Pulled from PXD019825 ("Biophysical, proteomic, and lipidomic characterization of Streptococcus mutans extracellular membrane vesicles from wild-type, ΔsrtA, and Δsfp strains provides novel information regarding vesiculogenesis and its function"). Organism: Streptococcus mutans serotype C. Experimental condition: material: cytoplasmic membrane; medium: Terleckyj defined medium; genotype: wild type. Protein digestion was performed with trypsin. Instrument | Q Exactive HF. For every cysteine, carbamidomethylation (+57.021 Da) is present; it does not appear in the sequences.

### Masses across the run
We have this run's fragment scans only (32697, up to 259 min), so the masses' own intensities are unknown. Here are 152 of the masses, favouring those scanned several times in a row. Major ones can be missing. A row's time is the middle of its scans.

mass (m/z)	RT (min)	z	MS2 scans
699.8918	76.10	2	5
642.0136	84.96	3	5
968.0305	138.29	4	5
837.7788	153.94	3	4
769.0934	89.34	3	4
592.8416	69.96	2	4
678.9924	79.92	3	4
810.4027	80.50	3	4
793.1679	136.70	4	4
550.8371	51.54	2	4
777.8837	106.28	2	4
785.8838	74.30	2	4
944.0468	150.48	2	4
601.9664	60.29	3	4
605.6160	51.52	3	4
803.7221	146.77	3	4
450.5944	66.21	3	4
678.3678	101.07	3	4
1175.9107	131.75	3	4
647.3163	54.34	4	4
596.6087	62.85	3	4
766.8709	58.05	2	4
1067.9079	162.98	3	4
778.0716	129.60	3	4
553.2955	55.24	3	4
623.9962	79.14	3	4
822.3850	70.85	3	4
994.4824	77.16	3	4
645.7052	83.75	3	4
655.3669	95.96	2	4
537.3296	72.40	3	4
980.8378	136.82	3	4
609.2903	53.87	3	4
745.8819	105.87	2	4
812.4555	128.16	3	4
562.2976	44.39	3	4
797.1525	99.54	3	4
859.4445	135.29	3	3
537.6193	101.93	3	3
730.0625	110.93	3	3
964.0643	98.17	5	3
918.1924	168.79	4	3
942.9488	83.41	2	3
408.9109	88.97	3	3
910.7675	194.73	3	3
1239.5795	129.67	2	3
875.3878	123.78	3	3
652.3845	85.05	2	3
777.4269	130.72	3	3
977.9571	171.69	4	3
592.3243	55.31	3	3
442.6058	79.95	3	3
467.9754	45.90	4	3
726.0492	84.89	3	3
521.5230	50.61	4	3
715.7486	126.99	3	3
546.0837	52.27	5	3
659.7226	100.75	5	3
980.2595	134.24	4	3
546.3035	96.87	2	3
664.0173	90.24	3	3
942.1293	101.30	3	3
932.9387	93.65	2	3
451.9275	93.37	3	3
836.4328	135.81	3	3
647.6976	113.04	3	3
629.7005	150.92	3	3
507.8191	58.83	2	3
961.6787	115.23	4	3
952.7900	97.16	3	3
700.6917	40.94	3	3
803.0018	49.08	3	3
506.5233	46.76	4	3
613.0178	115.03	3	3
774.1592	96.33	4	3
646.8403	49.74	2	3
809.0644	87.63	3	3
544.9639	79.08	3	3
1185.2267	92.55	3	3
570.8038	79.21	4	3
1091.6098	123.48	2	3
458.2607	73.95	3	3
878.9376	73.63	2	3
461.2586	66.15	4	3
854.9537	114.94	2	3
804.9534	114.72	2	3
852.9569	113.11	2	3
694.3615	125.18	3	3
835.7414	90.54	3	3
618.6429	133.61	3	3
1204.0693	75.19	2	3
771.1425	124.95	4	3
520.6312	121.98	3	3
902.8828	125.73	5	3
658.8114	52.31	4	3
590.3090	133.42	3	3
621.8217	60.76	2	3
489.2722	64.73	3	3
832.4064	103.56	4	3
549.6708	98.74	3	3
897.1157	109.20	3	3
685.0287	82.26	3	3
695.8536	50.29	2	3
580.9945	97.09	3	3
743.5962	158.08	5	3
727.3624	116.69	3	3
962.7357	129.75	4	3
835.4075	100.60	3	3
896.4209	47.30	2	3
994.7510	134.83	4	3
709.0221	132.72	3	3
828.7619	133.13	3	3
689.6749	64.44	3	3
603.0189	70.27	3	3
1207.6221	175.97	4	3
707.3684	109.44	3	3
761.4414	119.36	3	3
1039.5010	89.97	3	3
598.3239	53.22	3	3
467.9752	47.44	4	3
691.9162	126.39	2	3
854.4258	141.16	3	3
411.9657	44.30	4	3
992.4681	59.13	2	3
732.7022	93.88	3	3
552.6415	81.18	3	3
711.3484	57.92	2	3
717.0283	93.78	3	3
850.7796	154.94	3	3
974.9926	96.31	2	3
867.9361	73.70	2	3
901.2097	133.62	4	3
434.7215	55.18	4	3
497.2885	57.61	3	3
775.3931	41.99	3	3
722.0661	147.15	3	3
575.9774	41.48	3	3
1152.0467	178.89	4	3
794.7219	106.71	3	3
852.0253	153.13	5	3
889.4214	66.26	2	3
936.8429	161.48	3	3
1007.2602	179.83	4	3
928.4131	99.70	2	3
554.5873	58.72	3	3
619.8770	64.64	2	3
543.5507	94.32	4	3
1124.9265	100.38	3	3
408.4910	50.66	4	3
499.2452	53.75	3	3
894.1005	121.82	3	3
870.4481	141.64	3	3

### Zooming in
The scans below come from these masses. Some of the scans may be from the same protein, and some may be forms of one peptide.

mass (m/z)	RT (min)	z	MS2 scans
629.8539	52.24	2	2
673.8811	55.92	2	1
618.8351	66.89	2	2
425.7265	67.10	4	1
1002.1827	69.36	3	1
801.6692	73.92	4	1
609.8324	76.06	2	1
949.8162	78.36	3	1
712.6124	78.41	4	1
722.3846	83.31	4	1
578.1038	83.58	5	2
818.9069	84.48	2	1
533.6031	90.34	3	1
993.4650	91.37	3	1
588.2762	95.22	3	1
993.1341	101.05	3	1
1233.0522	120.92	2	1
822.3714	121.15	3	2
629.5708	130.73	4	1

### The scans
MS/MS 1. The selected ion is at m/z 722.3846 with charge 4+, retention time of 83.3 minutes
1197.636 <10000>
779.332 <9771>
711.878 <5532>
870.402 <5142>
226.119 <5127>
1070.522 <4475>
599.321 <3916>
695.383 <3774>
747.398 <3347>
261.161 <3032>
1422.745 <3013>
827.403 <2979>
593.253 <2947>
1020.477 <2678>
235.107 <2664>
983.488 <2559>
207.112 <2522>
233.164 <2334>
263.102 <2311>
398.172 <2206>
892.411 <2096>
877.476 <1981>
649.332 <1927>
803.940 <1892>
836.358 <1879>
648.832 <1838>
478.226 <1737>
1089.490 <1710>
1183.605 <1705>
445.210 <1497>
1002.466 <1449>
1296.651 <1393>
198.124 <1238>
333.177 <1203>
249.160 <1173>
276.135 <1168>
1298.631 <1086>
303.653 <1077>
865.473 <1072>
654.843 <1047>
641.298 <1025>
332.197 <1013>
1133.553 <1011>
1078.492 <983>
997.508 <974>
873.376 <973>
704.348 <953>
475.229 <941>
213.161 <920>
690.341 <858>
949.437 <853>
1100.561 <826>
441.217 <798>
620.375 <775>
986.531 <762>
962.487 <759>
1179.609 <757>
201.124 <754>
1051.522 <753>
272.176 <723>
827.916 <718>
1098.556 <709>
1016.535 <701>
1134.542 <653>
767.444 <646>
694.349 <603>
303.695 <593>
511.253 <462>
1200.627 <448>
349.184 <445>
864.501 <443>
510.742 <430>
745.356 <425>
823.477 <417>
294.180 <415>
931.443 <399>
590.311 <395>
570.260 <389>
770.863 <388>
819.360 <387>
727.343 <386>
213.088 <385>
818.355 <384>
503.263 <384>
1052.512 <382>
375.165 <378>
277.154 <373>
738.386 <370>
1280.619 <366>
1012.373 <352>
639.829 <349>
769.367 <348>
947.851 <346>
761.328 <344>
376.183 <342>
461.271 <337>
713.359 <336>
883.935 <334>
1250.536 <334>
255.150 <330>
Fragment matches: 198.124 (internal-PQ-CO), 226.119 (internal-PQ), 233.164 (internal-IF-CO), 261.161 (internal-IF), 276.135 (b2), 332.197 (internal-AIF), 333.177 (y3), 375.165 (internal-PNY), 461.271 (y4), 503.263 (internal-PNYK), 590.311 (y10-H2O 2+), 599.321 (y10 2+), 654.843 (y11-NH3 2+), 695.383 (y6), 711.878 (y12 2+), 738.386 (y13-H2O 2+), 747.398 (y13 2+), 761.328 (b6-H2O), 779.332 (b6), 803.940 (y14 2+), 818.355 (b7-H2O), 819.360 (b7-H2O M+1), 823.477 (y7), 836.358 (b7), 877.476 (y15 2+), 931.443 (b8-H2O), 949.437 (b8), 986.531 (y8), 1002.466 (b9-H2O), 1020.477 (b9), 1133.553 (b10), 1179.609 (y10-H2O), 1197.636 (y10), 1280.619 (b11), 1422.745 (y12)
Candidate: FQSEWTGLAIFLAPQPNYKPHKGEK [0.90]
Source protein: Peptide cleavage/export ABC transporter (IGS65_006450, A0AAX1K0V4)
Probable co-eluting peptide: FDLSITQAEYMK (2+, m/z 723.35): 263.102 (b2), 441.217 (y3), 570.260 (y4), 641.298 (y5), 870.402 (y7), 983.488 (y8), 1070.522 (y9), 1183.605 (y10), 1298.631 (y11)

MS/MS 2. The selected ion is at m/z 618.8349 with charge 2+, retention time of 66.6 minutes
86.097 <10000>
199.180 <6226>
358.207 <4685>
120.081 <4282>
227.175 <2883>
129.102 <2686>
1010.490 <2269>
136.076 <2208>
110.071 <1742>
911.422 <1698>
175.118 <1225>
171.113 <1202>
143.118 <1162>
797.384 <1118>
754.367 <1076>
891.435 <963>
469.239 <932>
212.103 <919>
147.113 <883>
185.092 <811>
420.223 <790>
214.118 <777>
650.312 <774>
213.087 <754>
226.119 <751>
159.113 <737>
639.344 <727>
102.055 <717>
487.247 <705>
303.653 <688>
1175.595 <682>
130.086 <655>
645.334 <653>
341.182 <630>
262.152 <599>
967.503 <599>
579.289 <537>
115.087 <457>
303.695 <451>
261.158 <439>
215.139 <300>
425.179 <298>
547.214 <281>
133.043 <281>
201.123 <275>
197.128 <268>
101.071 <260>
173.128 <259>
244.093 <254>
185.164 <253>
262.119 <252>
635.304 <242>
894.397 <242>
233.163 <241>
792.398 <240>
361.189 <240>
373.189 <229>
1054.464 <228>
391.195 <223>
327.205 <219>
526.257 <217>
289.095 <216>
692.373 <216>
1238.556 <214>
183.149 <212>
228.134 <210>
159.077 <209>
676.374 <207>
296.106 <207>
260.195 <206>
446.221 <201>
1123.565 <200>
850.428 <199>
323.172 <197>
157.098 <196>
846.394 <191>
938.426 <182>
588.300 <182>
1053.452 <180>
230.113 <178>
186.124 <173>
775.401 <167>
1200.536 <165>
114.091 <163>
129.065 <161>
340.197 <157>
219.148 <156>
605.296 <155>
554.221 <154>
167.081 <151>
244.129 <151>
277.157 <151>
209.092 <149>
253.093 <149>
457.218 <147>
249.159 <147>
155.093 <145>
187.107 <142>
Fragment matches: 86.097 (Imm-L/I), 102.055 (Imm-E), 120.081 (Imm-F), 129.102 (y1-H2O), 130.086 (y1-NH3), 136.076 (Imm-Y), 147.113 (y1), 186.124 (internal-VN-CO), 199.180 (a2), 212.103 (internal-PN), 214.118 (internal-VN), 227.175 (b2), 244.129 (y2-NH3), 261.158 (y2), 262.119 (internal-NF), 340.197 (y3-H2O), 341.182 (y3-NH3), 358.207 (y3), 425.179 (internal-NFY), 469.239 (y4-H2O), 487.247 (y4), 554.221 (internal-NFYE), 650.312 (y5), 797.384 (y6), 894.397 (y7-NH3), 911.422 (y7), 1010.490 (y8), 1123.565 (y9)
Candidate: LIVNFYEPNK [0.99]
Source protein: Peptide cleavage/export ABC transporter (IGS65_006450, A0AAX1K0V4)
Probable co-eluting peptide: SGKFPQFVEPDPSYHDISYTR (4+, m/z 618.30): 175.118 (y1), 420.223 (b4), 526.257 (y4), 639.344 (y5), 645.334 (b6), 754.367 (y6), 792.398 (b7), 891.435 (y7)

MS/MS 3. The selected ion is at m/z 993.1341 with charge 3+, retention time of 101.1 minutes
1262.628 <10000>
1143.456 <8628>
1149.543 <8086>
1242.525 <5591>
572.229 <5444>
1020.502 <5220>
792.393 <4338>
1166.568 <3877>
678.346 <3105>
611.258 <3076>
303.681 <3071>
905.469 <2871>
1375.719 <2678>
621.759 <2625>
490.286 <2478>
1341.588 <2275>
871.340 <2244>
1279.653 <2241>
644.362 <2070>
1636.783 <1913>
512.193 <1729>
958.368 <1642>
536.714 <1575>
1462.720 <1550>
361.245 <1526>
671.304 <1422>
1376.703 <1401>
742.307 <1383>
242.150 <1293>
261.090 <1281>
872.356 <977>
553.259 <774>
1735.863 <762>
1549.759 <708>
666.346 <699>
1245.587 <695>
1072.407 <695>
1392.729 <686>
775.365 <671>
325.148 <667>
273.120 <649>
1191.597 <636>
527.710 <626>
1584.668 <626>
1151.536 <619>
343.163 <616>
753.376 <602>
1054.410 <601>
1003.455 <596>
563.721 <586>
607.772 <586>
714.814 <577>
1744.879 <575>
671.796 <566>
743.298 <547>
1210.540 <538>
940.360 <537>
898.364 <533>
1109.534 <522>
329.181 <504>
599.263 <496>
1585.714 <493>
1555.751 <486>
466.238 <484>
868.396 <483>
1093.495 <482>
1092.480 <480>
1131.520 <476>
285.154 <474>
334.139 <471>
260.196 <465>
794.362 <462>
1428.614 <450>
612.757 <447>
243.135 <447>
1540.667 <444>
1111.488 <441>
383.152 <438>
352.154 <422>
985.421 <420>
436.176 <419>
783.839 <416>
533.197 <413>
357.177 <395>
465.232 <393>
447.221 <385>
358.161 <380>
Fragment matches: 243.135 (internal-IE), 260.196 (y2), 261.090 (internal-ME), 273.120 (internal-SNA), 285.154 (internal-NAV), 343.163 (internal-DIN), 358.161 (internal-IED), 361.245 (y3), 383.152 (b3), 436.176 (b7 2+), 490.286 (y4), 512.193 (b4), 527.710 (b9-H2O 2+), 536.714 (b9 2+), 563.721 (b10-NH3 2+), 572.229 (b10 2+), 611.258 (b5), 612.757 (b11-H2O 2+), 621.759 (b11 2+), 671.304 (b12 2+), 678.346 (y6), 714.814 (b13 2+), 742.307 (b6), 775.365 (y7-NH3), 792.393 (y7), 871.340 (b7), 905.469 (y8), 940.360 (b8-H2O), 958.368 (b8), 1020.502 (y9), 1054.410 (b9-H2O), 1072.407 (b9), 1093.495 (b20 2+), 1109.534 (y21-H2O 2+), 1131.520 (y10-H2O), 1143.456 (b10), 1149.543 (y10), 1242.525 (b11), 1245.587 (y11-NH3), 1262.628 (y11), 1341.588 (b12), 1375.719 (y12), 1428.614 (b13), 1462.720 (y13), 1549.759 (y14), 1584.668 (b15-H2O), 1636.783 (y15), 1735.863 (y16)
Candidate: MNHEVMESNAVVSSSIIEDINGMETIK [0.99]
Source protein: Peptide cleavage/export ABC transporter (IGS65_006450, A0AAX1K0V4)

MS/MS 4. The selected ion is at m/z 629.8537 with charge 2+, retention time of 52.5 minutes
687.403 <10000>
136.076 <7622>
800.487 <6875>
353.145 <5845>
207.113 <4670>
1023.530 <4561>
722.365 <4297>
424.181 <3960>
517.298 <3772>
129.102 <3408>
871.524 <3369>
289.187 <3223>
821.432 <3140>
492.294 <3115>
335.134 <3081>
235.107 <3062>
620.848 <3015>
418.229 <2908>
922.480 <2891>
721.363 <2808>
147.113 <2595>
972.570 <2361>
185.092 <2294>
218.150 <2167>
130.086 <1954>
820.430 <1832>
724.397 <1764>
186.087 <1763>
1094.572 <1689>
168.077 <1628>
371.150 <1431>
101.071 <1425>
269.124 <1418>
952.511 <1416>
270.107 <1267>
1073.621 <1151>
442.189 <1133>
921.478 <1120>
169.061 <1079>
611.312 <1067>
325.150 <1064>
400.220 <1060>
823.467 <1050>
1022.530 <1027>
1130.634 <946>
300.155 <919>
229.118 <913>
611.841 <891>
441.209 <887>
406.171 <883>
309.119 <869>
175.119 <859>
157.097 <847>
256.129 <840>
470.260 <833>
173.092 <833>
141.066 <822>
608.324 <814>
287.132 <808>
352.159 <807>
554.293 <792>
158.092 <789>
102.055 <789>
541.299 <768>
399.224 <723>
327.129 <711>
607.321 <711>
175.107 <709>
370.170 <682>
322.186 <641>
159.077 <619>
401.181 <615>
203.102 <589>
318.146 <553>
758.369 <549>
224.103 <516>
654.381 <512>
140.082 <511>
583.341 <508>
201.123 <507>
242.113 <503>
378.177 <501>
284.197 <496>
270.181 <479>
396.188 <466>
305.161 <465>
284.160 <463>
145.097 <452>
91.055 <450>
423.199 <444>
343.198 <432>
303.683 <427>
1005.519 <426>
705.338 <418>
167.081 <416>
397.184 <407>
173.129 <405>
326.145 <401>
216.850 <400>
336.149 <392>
Fragment matches: 101.071 (a1), 102.055 (Imm-E), 129.102 (y1-H2O), 130.086 (y1-NH3), 141.066 (internal-GT-H2O), 145.097 (internal-TA-CO), 147.113 (y1), 158.092 (a2), 159.077 (internal-GT), 168.077 (b2-H2O), 169.061 (b2-NH3), 173.092 (internal-TA), 175.107 (internal-TT-CO), 185.092 (internal-TT-H2O), 186.087 (b2), 201.123 (y2-NH3), 203.102 (internal-TT), 218.150 (y2), 229.118 (internal-VE), 269.124 (b3-H2O), 270.107 (b3-NH3), 270.181 (internal-GIV), 284.197 (internal-LGI), 287.132 (b3), 289.187 (y3), 300.155 (internal-VEA), 343.198 (internal-TALG), 370.170 (b4-H2O), 399.224 (internal-GIVE), 400.220 (y4-H2O), 418.229 (y4), 441.209 (b5-H2O), 442.189 (b5-NH3), 517.298 (y5), 554.293 (b6-H2O), 611.312 (b7-H2O), 620.848 (precursor-H2O 2+), 687.403 (y7), 724.397 (b8-H2O), 800.487 (y8), 823.467 (b9-H2O), 871.524 (y9), 952.511 (b10-H2O), 972.570 (y10), 1073.621 (y11), 1130.634 (y12)
Candidate: QGTTALGIVEAAK [0.99]
Source protein: Peptide cleavage/export ABC transporter (IGS65_006450, A0AAX1K0V4)
Probable co-eluting peptide: YATTVNDGIFR (2+, m/z 628.82): 175.119 (y1), 235.107 (b2), 322.186 (y2), 492.294 (y4), 607.321 (y5), 721.363 (y6), 820.430 (y7), 921.478 (y8), 1022.530 (y9)

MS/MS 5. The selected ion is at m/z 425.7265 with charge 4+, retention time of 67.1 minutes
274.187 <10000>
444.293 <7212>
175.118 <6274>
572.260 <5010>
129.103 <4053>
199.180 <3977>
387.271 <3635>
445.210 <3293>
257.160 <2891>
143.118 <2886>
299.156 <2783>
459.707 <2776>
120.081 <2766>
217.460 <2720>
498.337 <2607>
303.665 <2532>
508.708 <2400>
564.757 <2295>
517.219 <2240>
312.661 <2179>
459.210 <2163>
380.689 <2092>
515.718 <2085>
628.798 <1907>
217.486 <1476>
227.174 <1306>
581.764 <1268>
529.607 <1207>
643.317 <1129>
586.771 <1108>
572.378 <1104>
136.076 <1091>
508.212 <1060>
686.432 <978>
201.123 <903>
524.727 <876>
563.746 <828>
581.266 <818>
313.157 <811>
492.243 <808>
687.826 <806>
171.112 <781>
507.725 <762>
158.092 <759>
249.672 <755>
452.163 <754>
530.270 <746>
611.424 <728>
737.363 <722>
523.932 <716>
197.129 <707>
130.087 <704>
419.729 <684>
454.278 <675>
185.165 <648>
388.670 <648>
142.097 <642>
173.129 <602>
Fragment matches: 120.081 (Imm-F), 136.076 (Imm-Y), 143.118 (internal-GI-CO), 158.092 (y1-NH3), 171.112 (internal-GI), 175.118 (y1), 199.180 (a2), 227.174 (b2), 257.160 (y2-NH3), 274.187 (y2), 387.271 (y3), 444.293 (y4), 529.607 (y13 3+), 572.378 (y5), 628.798 (b10 2+), 686.432 (y6), 687.826 (y11 2+), 737.363 (y12 2+)
Candidate: LIVNFYEPNKGIVR plus a calcium ion in place of two protons (+37.947 Da), site not determined [0.90]
Source protein: Peptide cleavage/export ABC transporter (IGS65_006450, A0AAX1K0V4)

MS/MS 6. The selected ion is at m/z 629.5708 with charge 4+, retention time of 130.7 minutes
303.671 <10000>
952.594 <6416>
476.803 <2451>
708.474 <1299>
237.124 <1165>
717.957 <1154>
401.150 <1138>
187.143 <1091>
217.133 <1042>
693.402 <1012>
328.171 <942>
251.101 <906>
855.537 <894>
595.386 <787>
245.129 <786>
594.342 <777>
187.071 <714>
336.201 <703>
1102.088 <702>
Fragment matches: 187.071 (b2), 217.133 (internal-PF-CO), 245.129 (internal-PF), 336.201 (internal-VHV), 401.150 (b4-H2O), 476.803 (y8 2+), 594.342 (internal-PFIVH), 595.386 (y5), 693.402 (internal-PFIVHV), 708.474 (y6), 855.537 (y7), 952.594 (y8)
Candidate: ADMTLFDYNDLTYPFIVHVIK [0.90]
Source protein: Peptide cleavage/export ABC transporter (IGS65_006450, A0AAX1K0V4)

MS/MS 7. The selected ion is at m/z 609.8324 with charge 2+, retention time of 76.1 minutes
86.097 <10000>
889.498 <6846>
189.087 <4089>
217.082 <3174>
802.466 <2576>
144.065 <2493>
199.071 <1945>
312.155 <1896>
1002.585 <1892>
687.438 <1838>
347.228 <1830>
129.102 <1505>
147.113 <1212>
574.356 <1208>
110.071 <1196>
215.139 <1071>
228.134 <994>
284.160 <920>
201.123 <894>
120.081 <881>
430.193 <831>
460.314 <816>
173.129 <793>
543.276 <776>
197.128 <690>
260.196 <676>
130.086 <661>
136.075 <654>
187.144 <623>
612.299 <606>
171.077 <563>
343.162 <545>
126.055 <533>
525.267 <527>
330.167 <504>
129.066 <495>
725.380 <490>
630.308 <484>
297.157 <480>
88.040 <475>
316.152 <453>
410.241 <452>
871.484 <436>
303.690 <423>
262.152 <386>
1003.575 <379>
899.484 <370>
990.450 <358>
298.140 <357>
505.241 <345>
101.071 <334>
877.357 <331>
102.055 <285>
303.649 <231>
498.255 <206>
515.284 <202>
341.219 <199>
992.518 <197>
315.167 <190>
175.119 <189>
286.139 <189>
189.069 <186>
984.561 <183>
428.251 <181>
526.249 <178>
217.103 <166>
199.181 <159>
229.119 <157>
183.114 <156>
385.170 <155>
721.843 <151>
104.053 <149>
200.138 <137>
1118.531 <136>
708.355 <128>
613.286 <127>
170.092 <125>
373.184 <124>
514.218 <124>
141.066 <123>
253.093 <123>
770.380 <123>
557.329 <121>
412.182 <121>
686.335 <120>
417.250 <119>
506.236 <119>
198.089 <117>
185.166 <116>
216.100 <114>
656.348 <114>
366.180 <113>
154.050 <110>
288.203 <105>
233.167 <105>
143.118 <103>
Fragment matches: 86.097 (Imm-L/I), 88.040 (a1), 129.102 (y1-H2O), 130.086 (y1-NH3), 147.113 (y1), 173.129 (internal-LS-CO), 183.114 (internal-LS-H2O), 187.144 (internal-TL-CO), 189.087 (a2), 197.128 (internal-TL-H2O), 199.071 (b2-H2O), 200.138 (internal-IN-CO), 201.123 (internal-LS), 215.139 (internal-TL), 217.082 (b2), 228.134 (internal-IN), 229.119 (internal-DI), 260.196 (y2), 297.157 (internal-NLS-H2O), 298.140 (internal-LSD-H2O), 312.155 (b3-H2O), 315.167 (internal-NLS), 316.152 (internal-LSD), 330.167 (b3), 341.219 (internal-INL), 343.162 (internal-DIN), 347.228 (y3), 428.251 (internal-INLS), 430.193 (internal-SDIN), 460.314 (y4), 514.218 (b5-H2O), 557.329 (y5-NH3), 574.356 (y5), 687.438 (y6), 802.466 (y7), 871.484 (y8-H2O), 889.498 (y8), 984.561 (y9-H2O), 1002.585 (y9)
Candidate: DTLSDINLSIK [0.99]
Source protein: Peptide cleavage/export ABC transporter (IGS65_006450, A0AAX1K0V4)

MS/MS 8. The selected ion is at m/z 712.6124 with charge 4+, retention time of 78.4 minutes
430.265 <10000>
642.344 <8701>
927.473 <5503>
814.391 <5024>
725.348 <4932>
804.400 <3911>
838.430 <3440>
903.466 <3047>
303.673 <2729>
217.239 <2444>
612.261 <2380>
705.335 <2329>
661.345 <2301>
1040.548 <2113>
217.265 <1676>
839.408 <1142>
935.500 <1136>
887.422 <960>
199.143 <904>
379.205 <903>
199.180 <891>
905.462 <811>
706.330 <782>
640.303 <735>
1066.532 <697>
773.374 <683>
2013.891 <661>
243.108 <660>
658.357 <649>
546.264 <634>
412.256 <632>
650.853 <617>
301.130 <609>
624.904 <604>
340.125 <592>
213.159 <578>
Fragment matches: 199.143 (internal-VV), 243.108 (internal-QN), 301.130 (internal-HY), 379.205 (b3), 412.256 (y4-H2O), 430.265 (y4), 642.344 (y6), 705.335 (b5), 804.400 (b6), 814.391 (y8), 903.466 (b7), 927.473 (y9), 1040.548 (y10), 1066.532 (b8)
Candidate: LQHYYVVYGSQNNQLIIGDPDPSVK [0.90]
Source protein: Peptide cleavage/export ABC transporter (IGS65_006450, A0AAX1K0V4)

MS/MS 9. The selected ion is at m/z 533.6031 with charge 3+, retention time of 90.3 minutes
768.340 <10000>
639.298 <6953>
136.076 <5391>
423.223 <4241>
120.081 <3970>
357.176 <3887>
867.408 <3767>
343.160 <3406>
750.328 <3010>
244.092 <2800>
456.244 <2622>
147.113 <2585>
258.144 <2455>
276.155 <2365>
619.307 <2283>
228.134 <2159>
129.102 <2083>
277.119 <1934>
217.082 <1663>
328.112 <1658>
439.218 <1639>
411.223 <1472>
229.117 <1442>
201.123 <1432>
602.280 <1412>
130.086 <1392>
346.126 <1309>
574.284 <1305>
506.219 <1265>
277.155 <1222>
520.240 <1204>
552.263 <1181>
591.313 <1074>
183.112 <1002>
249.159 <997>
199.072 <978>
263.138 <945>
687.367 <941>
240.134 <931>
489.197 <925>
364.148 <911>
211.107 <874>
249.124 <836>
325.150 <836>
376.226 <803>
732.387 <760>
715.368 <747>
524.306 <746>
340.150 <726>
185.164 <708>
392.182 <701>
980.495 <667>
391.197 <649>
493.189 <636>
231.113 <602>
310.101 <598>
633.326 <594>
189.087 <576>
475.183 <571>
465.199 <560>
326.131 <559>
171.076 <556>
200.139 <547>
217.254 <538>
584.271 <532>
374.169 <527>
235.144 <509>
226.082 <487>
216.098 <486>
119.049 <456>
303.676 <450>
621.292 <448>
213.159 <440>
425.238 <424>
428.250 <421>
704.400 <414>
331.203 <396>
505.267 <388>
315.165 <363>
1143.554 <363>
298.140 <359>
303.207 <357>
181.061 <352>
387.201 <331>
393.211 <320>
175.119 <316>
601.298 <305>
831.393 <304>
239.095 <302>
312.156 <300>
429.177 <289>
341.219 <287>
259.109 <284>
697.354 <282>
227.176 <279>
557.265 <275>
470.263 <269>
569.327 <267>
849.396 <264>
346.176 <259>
Fragment matches: 120.081 (Imm-F), 129.102 (y1-H2O), 130.086 (y1-NH3), 136.076 (Imm-Y), 147.113 (y1), 185.164 (internal-LV-CO), 189.087 (internal-ES-CO), 199.072 (internal-ES-H2O), 200.139 (a2), 201.123 (internal-EV-CO), 211.107 (b2-NH3), 213.159 (internal-LV), 216.098 (internal-NE-CO), 217.082 (internal-ES), 226.082 (internal-NE-H2O), 228.134 (b2), 229.117 (internal-EV), 235.144 (internal-VY-CO), 244.092 (internal-NE), 249.124 (internal-EF-CO), 249.159 (internal-YL-CO), 258.144 (y2-H2O), 259.109 (internal-EF-H2O), 263.138 (internal-VY), 276.155 (y2), 277.119 (internal-EF), 277.155 (internal-YL), 325.150 (internal-NEV-H2O), 328.112 (internal-ESE-H2O), 340.150 (b3-NH3), 343.160 (internal-NEV), 346.126 (internal-ESE), 357.176 (b3), 364.148 (internal-SEF), 374.169 (internal-EVY-H2O), 392.182 (internal-EVY), 423.223 (y3), 428.250 (a4), 439.218 (b4-NH3), 456.244 (b4), 493.189 (internal-ESEF), 505.267 (internal-EVYL), 552.263 (y4), 591.313 (a5), 601.298 (b5-H2O), 602.280 (b5-NH3), 619.307 (b5), 621.292 (y5-H2O), 639.298 (y5), 704.400 (a6), 715.368 (b6-NH3), 732.387 (b6), 750.328 (y6-H2O), 768.340 (y6), 849.396 (y7-H2O), 867.408 (y7), 980.495 (y8), 1143.554 (y9)
Candidate: LNEVYLVESEFEK [0.99]
Source protein: Peptide cleavage/export ABC transporter (IGS65_006450, A0AAX1K0V4)

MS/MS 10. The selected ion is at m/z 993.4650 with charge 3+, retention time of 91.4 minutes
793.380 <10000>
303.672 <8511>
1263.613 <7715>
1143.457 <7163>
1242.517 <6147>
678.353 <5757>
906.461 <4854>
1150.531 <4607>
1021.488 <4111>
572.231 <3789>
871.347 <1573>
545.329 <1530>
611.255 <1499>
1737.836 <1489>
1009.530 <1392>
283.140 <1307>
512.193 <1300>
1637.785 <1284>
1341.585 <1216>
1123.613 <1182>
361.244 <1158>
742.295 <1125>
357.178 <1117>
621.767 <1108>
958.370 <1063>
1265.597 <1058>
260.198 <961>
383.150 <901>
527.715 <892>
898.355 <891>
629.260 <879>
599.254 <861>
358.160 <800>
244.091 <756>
Against scan 3, the neutral mass is about 0.99 Da heavier. The peaks in common include that scan's b10, b10 2+, b11, b11 2+, b12, y2, y3 and y6. Moved by the same mass: scan 3's y7 to 793.380, y8 to 906.461, y9 to 1021.488, y10 to 1150.531, y11 to 1263.613.
Fragment matches: 260.198 (y2), 358.160 (internal-IED), 361.244 (y3), 383.150 (b3), 512.193 (b4), 527.715 (b9-H2O 2+), 572.231 (b10 2+), 611.255 (b5), 621.767 (b11 2+), 678.353 (y6), 742.295 (b6), 793.380 (y7), 871.347 (b7), 906.461 (y8), 958.370 (b8), 1021.488 (y9), 1143.457 (b10), 1150.531 (y10), 1242.517 (b11), 1263.613 (y11), 1341.585 (b12), 1637.785 (y15)
Candidate: MNHEVMESNAVVSSSIIEDIN[Deamidated]GMETIK [0.99]
Source protein: Peptide cleavage/export ABC transporter (IGS65_006450, A0AAX1K0V4)

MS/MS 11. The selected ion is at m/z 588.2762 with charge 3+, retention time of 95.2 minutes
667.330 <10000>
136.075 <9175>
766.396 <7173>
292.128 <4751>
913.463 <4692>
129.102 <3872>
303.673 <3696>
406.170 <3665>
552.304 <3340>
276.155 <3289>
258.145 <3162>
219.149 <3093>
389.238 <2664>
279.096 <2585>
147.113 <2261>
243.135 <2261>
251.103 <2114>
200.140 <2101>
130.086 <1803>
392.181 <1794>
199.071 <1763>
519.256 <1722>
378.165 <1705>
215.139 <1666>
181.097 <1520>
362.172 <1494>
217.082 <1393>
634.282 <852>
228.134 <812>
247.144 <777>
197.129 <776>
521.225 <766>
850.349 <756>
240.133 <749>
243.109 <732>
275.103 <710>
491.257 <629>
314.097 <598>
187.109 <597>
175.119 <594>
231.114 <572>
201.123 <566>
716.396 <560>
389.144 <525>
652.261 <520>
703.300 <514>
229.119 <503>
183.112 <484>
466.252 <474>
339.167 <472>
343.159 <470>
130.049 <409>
Fragment matches: 129.102 (y1-H2O), 130.086 (y1-NH3), 136.075 (Imm-Y), 147.113 (y1), 199.071 (internal-SE-H2O), 200.140 (internal-NI-CO), 201.123 (internal-ID-CO), 215.139 (internal-LE-CO), 217.082 (internal-SE), 219.149 (internal-FV-CO), 228.134 (internal-NI), 229.119 (internal-ID), 243.109 (internal-QN), 243.135 (internal-LE), 247.144 (internal-FV), 251.103 (internal-DY-CO), 258.145 (y2-H2O), 275.103 (b2-NH3), 276.155 (y2), 279.096 (internal-DY), 292.128 (b2), 343.159 (internal-NID), 362.172 (internal-FVD), 378.165 (internal-VDY), 389.144 (b3-NH3), 389.238 (y3), 392.181 (internal-DYL), 406.170 (b3), 491.257 (a4), 519.256 (b4), 521.225 (internal-DYLE), 552.304 (y4), 634.282 (b5), 667.330 (y5), 703.300 (b6-H2O), 766.396 (y6), 850.349 (b7), 913.463 (y7)
Candidate: YQNIDSEFVDYLEK [0.99]
Source protein: Peptide cleavage/export ABC transporter (IGS65_006450, A0AAX1K0V4)

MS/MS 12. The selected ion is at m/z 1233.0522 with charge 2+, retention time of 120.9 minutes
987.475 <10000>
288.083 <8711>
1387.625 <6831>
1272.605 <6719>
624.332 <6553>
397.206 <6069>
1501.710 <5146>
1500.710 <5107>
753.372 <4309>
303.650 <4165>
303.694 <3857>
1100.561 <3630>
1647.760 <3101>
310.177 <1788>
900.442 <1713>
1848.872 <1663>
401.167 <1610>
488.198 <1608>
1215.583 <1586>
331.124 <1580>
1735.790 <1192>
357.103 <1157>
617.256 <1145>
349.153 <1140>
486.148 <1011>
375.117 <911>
Fragment matches: 288.083 (b3), 310.177 (y2), 331.124 (internal-SEN), 397.206 (y3), 401.167 (b4), 488.198 (b5), 624.332 (y5), 753.372 (y6), 900.442 (y7), 987.475 (y8), 1100.561 (y9), 1215.583 (y10), 1272.605 (y11), 1387.625 (y12), 1500.710 (y13), 1501.710 (y13 M+1), 1647.760 (y14), 1848.872 (y16)
Candidate: DGDLSENSFLDGDISFENLSYK [0.99]
Source protein: Peptide cleavage/export ABC transporter (IGS65_006450, A0AAX1K0V4)

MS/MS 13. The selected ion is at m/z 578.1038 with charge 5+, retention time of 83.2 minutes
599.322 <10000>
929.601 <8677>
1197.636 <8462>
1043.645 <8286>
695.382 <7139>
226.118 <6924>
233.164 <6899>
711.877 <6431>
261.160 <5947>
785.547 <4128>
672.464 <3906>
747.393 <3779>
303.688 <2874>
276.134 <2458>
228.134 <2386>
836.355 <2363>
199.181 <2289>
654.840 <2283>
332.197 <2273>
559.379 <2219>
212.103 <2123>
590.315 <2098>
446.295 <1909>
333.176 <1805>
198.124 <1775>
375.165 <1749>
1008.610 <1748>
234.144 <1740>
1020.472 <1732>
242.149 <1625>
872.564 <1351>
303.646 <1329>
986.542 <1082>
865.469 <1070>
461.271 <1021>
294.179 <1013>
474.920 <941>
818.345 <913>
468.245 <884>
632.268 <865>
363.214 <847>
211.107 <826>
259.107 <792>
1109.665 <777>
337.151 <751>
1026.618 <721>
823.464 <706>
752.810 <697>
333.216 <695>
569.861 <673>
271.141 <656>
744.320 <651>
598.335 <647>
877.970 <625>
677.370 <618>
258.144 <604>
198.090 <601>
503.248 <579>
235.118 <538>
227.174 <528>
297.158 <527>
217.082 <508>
The same neutral mass as scan 1, in a different charge state and at about the same time. Shared peaks include scan 1's y3, y4, y6, y8, y10, y10 2+, y12 2+ and y13 2+.
Fragment matches: 242.149 (internal-GLA), 258.144 (y2-H2O), 259.107 (b2-NH3), 276.134 (b2), 332.197 (internal-AIF), 333.176 (y3), 363.214 (internal-KPH), 375.165 (internal-PNY), 461.271 (y4), 474.920 (y12 3+), 590.315 (y10-H2O 2+), 598.335 (y5), 599.322 (y10 2+), 654.840 (y11-NH3 2+), 677.370 (y6-H2O), 695.382 (y6), 711.877 (y12 2+), 747.393 (y13 2+), 818.345 (b7-H2O), 836.355 (b7), 986.542 (y8), 1020.472 (b9), 1197.636 (y10)
Candidate: FQSEWTGLAIFLAPQPNYKPHKGEK [0.99]
Source protein: Peptide cleavage/export ABC transporter (IGS65_006450, A0AAX1K0V4)

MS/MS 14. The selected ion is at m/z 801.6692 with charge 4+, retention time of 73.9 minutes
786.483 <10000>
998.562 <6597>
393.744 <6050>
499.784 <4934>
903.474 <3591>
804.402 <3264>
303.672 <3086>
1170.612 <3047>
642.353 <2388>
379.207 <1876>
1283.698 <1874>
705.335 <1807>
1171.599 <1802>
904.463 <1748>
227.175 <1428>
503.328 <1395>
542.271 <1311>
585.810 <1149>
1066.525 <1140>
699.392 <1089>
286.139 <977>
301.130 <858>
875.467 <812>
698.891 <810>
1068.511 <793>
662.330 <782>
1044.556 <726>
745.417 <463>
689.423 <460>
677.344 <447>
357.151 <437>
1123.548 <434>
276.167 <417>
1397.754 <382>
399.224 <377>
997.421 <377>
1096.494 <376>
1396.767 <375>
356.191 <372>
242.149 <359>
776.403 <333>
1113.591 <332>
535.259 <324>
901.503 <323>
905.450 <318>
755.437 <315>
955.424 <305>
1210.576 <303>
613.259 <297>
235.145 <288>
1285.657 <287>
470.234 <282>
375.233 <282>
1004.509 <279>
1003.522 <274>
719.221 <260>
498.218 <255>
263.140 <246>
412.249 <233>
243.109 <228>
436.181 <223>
Against scan 8, this peptide measures about 356.23 Da heavier. Recurring here: that scan's b3, b5, b6, b7 and b8. Shifted by that mass: scan 8's y4 to 786.483 (y7 here), y6 to 998.562 (y9 here), y8 to 1170.612 (y11 here), y9 to 1283.698 (y12 here), y10 to 1396.767 (y13 here).
Fragment matches: 227.175 (internal-LI), 235.145 (internal-YV-CO), 242.149 (b2), 243.109 (internal-QN), 263.140 (internal-YV), 276.167 (y2), 286.139 (internal-IGD), 301.130 (internal-HY), 356.191 (internal-NQL), 357.151 (internal-QNN), 375.233 (y3), 379.207 (b3), 393.744 (y7 2+), 399.224 (internal-IIGD), 436.181 (internal-YGSQ), 470.234 (internal-NNQL), 499.784 (y9 2+), 503.328 (y4), 542.271 (b4), 585.810 (y11 2+), 642.353 (y12 2+), 677.344 (a5), 689.423 (y6), 698.891 (y13 2+), 699.392 (y13 2+ M+1), 705.335 (b5), 755.437 (y14 2+), 776.403 (a6), 786.483 (y7), 804.402 (b6), 901.503 (y8), 903.474 (b7), 998.562 (y9), 1066.525 (b8), 1113.591 (y10), 1123.548 (b9), 1170.612 (y11), 1210.576 (b10), 1283.698 (y12), 1396.767 (y13)
Candidate: LQHYYVVYGSQNNQLIIGDPDPSVKVTR [0.99]
Source protein: Peptide cleavage/export ABC transporter (IGS65_006450, A0AAX1K0V4)

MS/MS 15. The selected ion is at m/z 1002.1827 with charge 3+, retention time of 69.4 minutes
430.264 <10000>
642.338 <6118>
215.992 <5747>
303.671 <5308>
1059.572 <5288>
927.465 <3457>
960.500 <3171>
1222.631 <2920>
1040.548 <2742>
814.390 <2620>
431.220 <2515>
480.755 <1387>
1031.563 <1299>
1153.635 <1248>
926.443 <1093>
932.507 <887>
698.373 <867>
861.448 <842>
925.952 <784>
Fragment matches: 430.264 (y4), 431.220 (b6 2+), 480.755 (b7 2+), 642.338 (y6), 698.373 (b5), 814.390 (y8), 861.448 (b6), 925.952 (b15 2+), 927.465 (y9), 932.507 (a7), 960.500 (b7), 1040.548 (y10), 1059.572 (b8), 1153.635 (y11), 1222.631 (b9)
Candidate: RLQHYYVVYGSQNNQLIIGDPDPSVK selected as M+1 [0.80]
Source protein: Peptide cleavage/export ABC transporter (IGS65_006450, A0AAX1K0V4), if the peptide is right

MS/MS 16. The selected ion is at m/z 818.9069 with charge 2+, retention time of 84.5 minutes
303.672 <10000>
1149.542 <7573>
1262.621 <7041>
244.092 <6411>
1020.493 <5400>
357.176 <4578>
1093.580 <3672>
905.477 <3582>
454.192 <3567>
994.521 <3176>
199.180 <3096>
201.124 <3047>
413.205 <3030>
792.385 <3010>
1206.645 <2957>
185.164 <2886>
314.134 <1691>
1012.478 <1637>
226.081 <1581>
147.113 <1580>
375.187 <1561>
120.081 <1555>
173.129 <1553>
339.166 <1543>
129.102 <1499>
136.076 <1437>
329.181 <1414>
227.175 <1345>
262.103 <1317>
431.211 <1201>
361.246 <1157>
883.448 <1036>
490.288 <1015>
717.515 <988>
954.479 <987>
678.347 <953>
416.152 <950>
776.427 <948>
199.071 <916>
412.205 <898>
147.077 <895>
Relative to scan 3, this peptide measures about 1340.58 Da lighter. The peaks in common include scan 3's y3, y4, y6, y7, y8, y9, y10 and y11.
Fragment matches: 129.102 (y1-H2O), 147.077 (a2), 147.113 (y1), 173.129 (internal-SI-CO), 199.180 (internal-II-CO), 201.124 (internal-SI), 227.175 (internal-II), 244.092 (b3-H2O), 262.103 (b3), 357.176 (b4-H2O), 361.246 (y3), 375.187 (b4), 490.288 (y4), 678.347 (y6), 792.385 (y7), 905.477 (y8), 1020.493 (y9), 1149.542 (y10), 1262.621 (y11)
Candidate: SSSIIEDINGMETIK [0.99]
Source protein: Peptide cleavage/export ABC transporter (IGS65_006450, A0AAX1K0V4)

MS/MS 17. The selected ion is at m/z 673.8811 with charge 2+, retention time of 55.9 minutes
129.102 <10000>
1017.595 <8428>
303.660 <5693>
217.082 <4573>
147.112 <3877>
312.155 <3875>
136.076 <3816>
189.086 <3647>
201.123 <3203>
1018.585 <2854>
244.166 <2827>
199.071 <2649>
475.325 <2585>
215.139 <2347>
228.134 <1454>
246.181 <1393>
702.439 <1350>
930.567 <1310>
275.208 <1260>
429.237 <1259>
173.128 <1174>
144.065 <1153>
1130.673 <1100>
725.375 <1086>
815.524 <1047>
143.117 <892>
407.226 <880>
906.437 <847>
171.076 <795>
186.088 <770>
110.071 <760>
Against scan 7, the neutral mass is about 128.10 Da heavier. Recurring here: scan 7's b2 and y1. Shifted by that mass: scan 7's y3 to 475.325 (y4 here), y5 to 702.439 (y6 here), y6 to 815.524 (y7 here), y7 to 930.567 (y8 here), y8 to 1017.595 (y9 here).
Fragment matches: 129.102 (y1-H2O), 147.112 (y1), 173.128 (internal-LS-CO), 189.086 (a2), 199.071 (b2-H2O), 201.123 (internal-LS), 215.139 (internal-TL), 217.082 (b2), 228.134 (internal-IN), 275.208 (y2), 312.155 (b3-H2O), 429.237 (internal-LSDI), 475.325 (y4), 702.439 (y6), 815.524 (y7), 930.567 (y8), 1017.595 (y9), 1130.673 (y10)
Candidate: DTLSDINLSIKK [0.99]
Source protein: Peptide cleavage/export ABC transporter (IGS65_006450, A0AAX1K0V4)

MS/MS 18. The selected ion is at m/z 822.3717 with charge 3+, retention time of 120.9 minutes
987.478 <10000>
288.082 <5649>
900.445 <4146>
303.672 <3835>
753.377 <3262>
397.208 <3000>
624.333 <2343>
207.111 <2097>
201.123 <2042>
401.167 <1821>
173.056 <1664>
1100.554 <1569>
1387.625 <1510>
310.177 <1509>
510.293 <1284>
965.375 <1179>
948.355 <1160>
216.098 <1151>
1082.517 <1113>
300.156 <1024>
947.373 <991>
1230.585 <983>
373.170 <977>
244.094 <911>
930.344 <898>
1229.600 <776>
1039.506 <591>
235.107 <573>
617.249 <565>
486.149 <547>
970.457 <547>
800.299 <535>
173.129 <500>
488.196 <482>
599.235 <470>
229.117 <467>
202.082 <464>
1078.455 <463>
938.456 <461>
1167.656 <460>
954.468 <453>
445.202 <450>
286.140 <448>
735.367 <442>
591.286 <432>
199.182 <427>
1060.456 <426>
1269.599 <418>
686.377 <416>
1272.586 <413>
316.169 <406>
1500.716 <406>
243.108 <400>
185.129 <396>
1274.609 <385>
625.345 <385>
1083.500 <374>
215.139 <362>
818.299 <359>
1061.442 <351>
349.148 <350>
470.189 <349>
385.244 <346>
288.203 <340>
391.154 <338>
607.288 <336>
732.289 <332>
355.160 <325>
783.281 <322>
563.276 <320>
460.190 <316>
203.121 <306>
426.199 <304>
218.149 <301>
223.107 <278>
Same neutral mass as scan 12, at another charge and at about the same time. The peaks in common include that scan's y5, y6, y7, y8, y9, y11, y12 and y13.
Fragment matches: 173.056 (b2), 173.129 (internal-LS-CO), 201.123 (internal-LS), 202.082 (internal-NS), 207.111 (internal-SF-CO), 216.098 (internal-EN-CO), 229.117 (internal-DL), 235.107 (internal-SF), 244.094 (internal-EN), 286.140 (internal-GDL), 288.082 (b3), 303.672 (y5-H2O 2+), 310.177 (y2), 349.148 (internal-NSF), 373.170 (a4), 397.208 (y3), 401.167 (b4), 470.189 (b5-H2O), 488.196 (b5), 510.293 (y4), 599.235 (b6-H2O), 617.249 (b6), 624.333 (y5), 735.367 (y6-H2O), 753.377 (y6), 800.299 (b8-H2O), 900.445 (y7), 947.373 (b9-H2O), 948.355 (b9-NH3), 965.375 (b9), 970.457 (y8-NH3), 987.478 (y8), 1060.456 (b10-H2O), 1061.442 (b10-NH3), 1078.455 (b10), 1100.554 (y9), 1272.586 (y11), 1387.625 (y12), 1500.716 (y13)
Candidate: DGDLSENSFLDGDISFENLSYK [0.99]
Source protein: Peptide cleavage/export ABC transporter (IGS65_006450, A0AAX1K0V4)

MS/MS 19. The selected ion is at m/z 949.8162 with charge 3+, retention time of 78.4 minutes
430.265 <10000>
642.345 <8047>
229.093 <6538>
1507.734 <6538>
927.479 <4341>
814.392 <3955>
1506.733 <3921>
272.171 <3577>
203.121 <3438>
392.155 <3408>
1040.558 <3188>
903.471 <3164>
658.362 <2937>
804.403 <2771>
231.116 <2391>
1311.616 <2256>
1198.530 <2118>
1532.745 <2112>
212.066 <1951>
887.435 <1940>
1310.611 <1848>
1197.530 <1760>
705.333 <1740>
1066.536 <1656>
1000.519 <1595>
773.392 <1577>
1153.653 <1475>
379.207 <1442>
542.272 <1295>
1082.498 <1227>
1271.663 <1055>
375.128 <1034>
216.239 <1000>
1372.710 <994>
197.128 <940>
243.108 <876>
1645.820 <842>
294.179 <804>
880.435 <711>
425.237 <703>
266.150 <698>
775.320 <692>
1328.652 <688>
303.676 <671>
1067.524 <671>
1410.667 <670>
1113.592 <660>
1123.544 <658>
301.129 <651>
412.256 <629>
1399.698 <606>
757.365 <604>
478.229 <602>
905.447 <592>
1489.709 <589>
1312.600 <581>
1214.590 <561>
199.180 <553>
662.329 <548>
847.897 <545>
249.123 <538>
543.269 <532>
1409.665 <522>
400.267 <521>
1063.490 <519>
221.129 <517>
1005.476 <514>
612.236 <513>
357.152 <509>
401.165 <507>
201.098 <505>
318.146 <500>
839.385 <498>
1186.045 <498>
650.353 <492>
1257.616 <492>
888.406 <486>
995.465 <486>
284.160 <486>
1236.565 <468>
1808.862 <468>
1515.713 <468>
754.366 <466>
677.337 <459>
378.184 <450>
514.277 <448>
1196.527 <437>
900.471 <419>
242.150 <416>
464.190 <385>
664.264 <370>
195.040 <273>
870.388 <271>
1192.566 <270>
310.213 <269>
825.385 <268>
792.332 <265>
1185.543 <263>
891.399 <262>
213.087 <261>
The same neutral mass as scan 8, in a different charge state and at about the same time. Recurring here: that scan's b6, b7, b8, y4, y6, y8, y9 and y10.
Fragment matches: 242.150 (b2), 266.150 (internal-PSV-H2O), 284.160 (internal-PSV), 357.152 (internal-QNN), 379.207 (b3), 412.256 (y4-H2O), 430.265 (y4), 464.190 (internal-HYY), 514.277 (a4), 542.272 (b4), 642.345 (y6), 677.337 (a5), 705.333 (b5), 757.365 (y7), 804.403 (b6), 814.392 (y8), 839.385 (b14-NH3 2+), 847.897 (b14 2+), 903.471 (b7), 927.479 (y9), 1040.558 (y10), 1066.536 (b8), 1123.544 (b9), 1153.653 (y11), 1192.566 (b10-H2O)
Candidate: LQHYYVVYGSQNNQLIIGDPDPSVK [0.99]
Source protein: Peptide cleavage/export ABC transporter (IGS65_006450, A0AAX1K0V4)

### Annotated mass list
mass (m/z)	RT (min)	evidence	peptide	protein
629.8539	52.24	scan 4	QGTTALGIVEAAK	Peptide cleavage/export ABC transporter (A0AAX1K0V4)
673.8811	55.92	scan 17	DTLSDINLSIKK	Peptide cleavage/export ABC transporter (A0AAX1K0V4)
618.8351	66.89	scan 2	LIVNFYEPNK	Peptide cleavage/export ABC transporter (A0AAX1K0V4)
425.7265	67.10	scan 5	LIVNFYEPNKGIVR, carrying a calcium ion in place of two protons (+37.947 Da) at an undetermined site	Peptide cleavage/export ABC transporter (A0AAX1K0V4)
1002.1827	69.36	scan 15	RLQHYYVVYGSQNNQLIIGDPDPSVK selected as M+1 (uncertain)	Peptide cleavage/export ABC transporter (A0AAX1K0V4), if the peptide is right
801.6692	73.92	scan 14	LQHYYVVYGSQNNQLIIGDPDPSVKVTR	Peptide cleavage/export ABC transporter (A0AAX1K0V4)
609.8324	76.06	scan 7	DTLSDINLSIK	Peptide cleavage/export ABC transporter (A0AAX1K0V4)
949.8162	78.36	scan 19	LQHYYVVYGSQNNQLIIGDPDPSVK	Peptide cleavage/export ABC transporter (A0AAX1K0V4)
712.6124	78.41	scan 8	LQHYYVVYGSQNNQLIIGDPDPSVK	Peptide cleavage/export ABC transporter (A0AAX1K0V4)
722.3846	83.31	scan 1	FQSEWTGLAIFLAPQPNYKPHKGEK	Peptide cleavage/export ABC transporter (A0AAX1K0V4)
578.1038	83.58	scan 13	FQSEWTGLAIFLAPQPNYKPHKGEK	Peptide cleavage/export ABC transporter (A0AAX1K0V4)
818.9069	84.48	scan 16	SSSIIEDINGMETIK	Peptide cleavage/export ABC transporter (A0AAX1K0V4)
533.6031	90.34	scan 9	LNEVYLVESEFEK	Peptide cleavage/export ABC transporter (A0AAX1K0V4)
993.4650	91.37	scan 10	MNHEVMESNAVVSSSIIEDIN[Deamidated]GMETIK	Peptide cleavage/export ABC transporter (A0AAX1K0V4)
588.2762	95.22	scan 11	YQNIDSEFVDYLEK	Peptide cleavage/export ABC transporter (A0AAX1K0V4)
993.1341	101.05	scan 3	MNHEVMESNAVVSSSIIEDINGMETIK	Peptide cleavage/export ABC transporter (A0AAX1K0V4)
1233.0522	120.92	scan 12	DGDLSENSFLDGDISFENLSYK	Peptide cleavage/export ABC transporter (A0AAX1K0V4)
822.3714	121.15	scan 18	DGDLSENSFLDGDISFENLSYK	Peptide cleavage/export ABC transporter (A0AAX1K0V4)
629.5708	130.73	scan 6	ADMTLFDYNDLTYPFIVHVIK	Peptide cleavage/export ABC transporter (A0AAX1K0V4)

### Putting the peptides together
- Scans 1, 2, 3, 4, 5, 6, 7, 8, 9, 10, 11, 12, 13, 14, 16, 17, 18 and 19: 14 peptides of Peptide cleavage/export ABC transporter (IGS65_006450, A0AAX1K0V4). These scans cover residues 91-103, 114-134, 138-165, 171-195, 376-402, 411-424, 502-536, 542-553 and 573-586 of its 760 residues. Scan 15 may belong here too.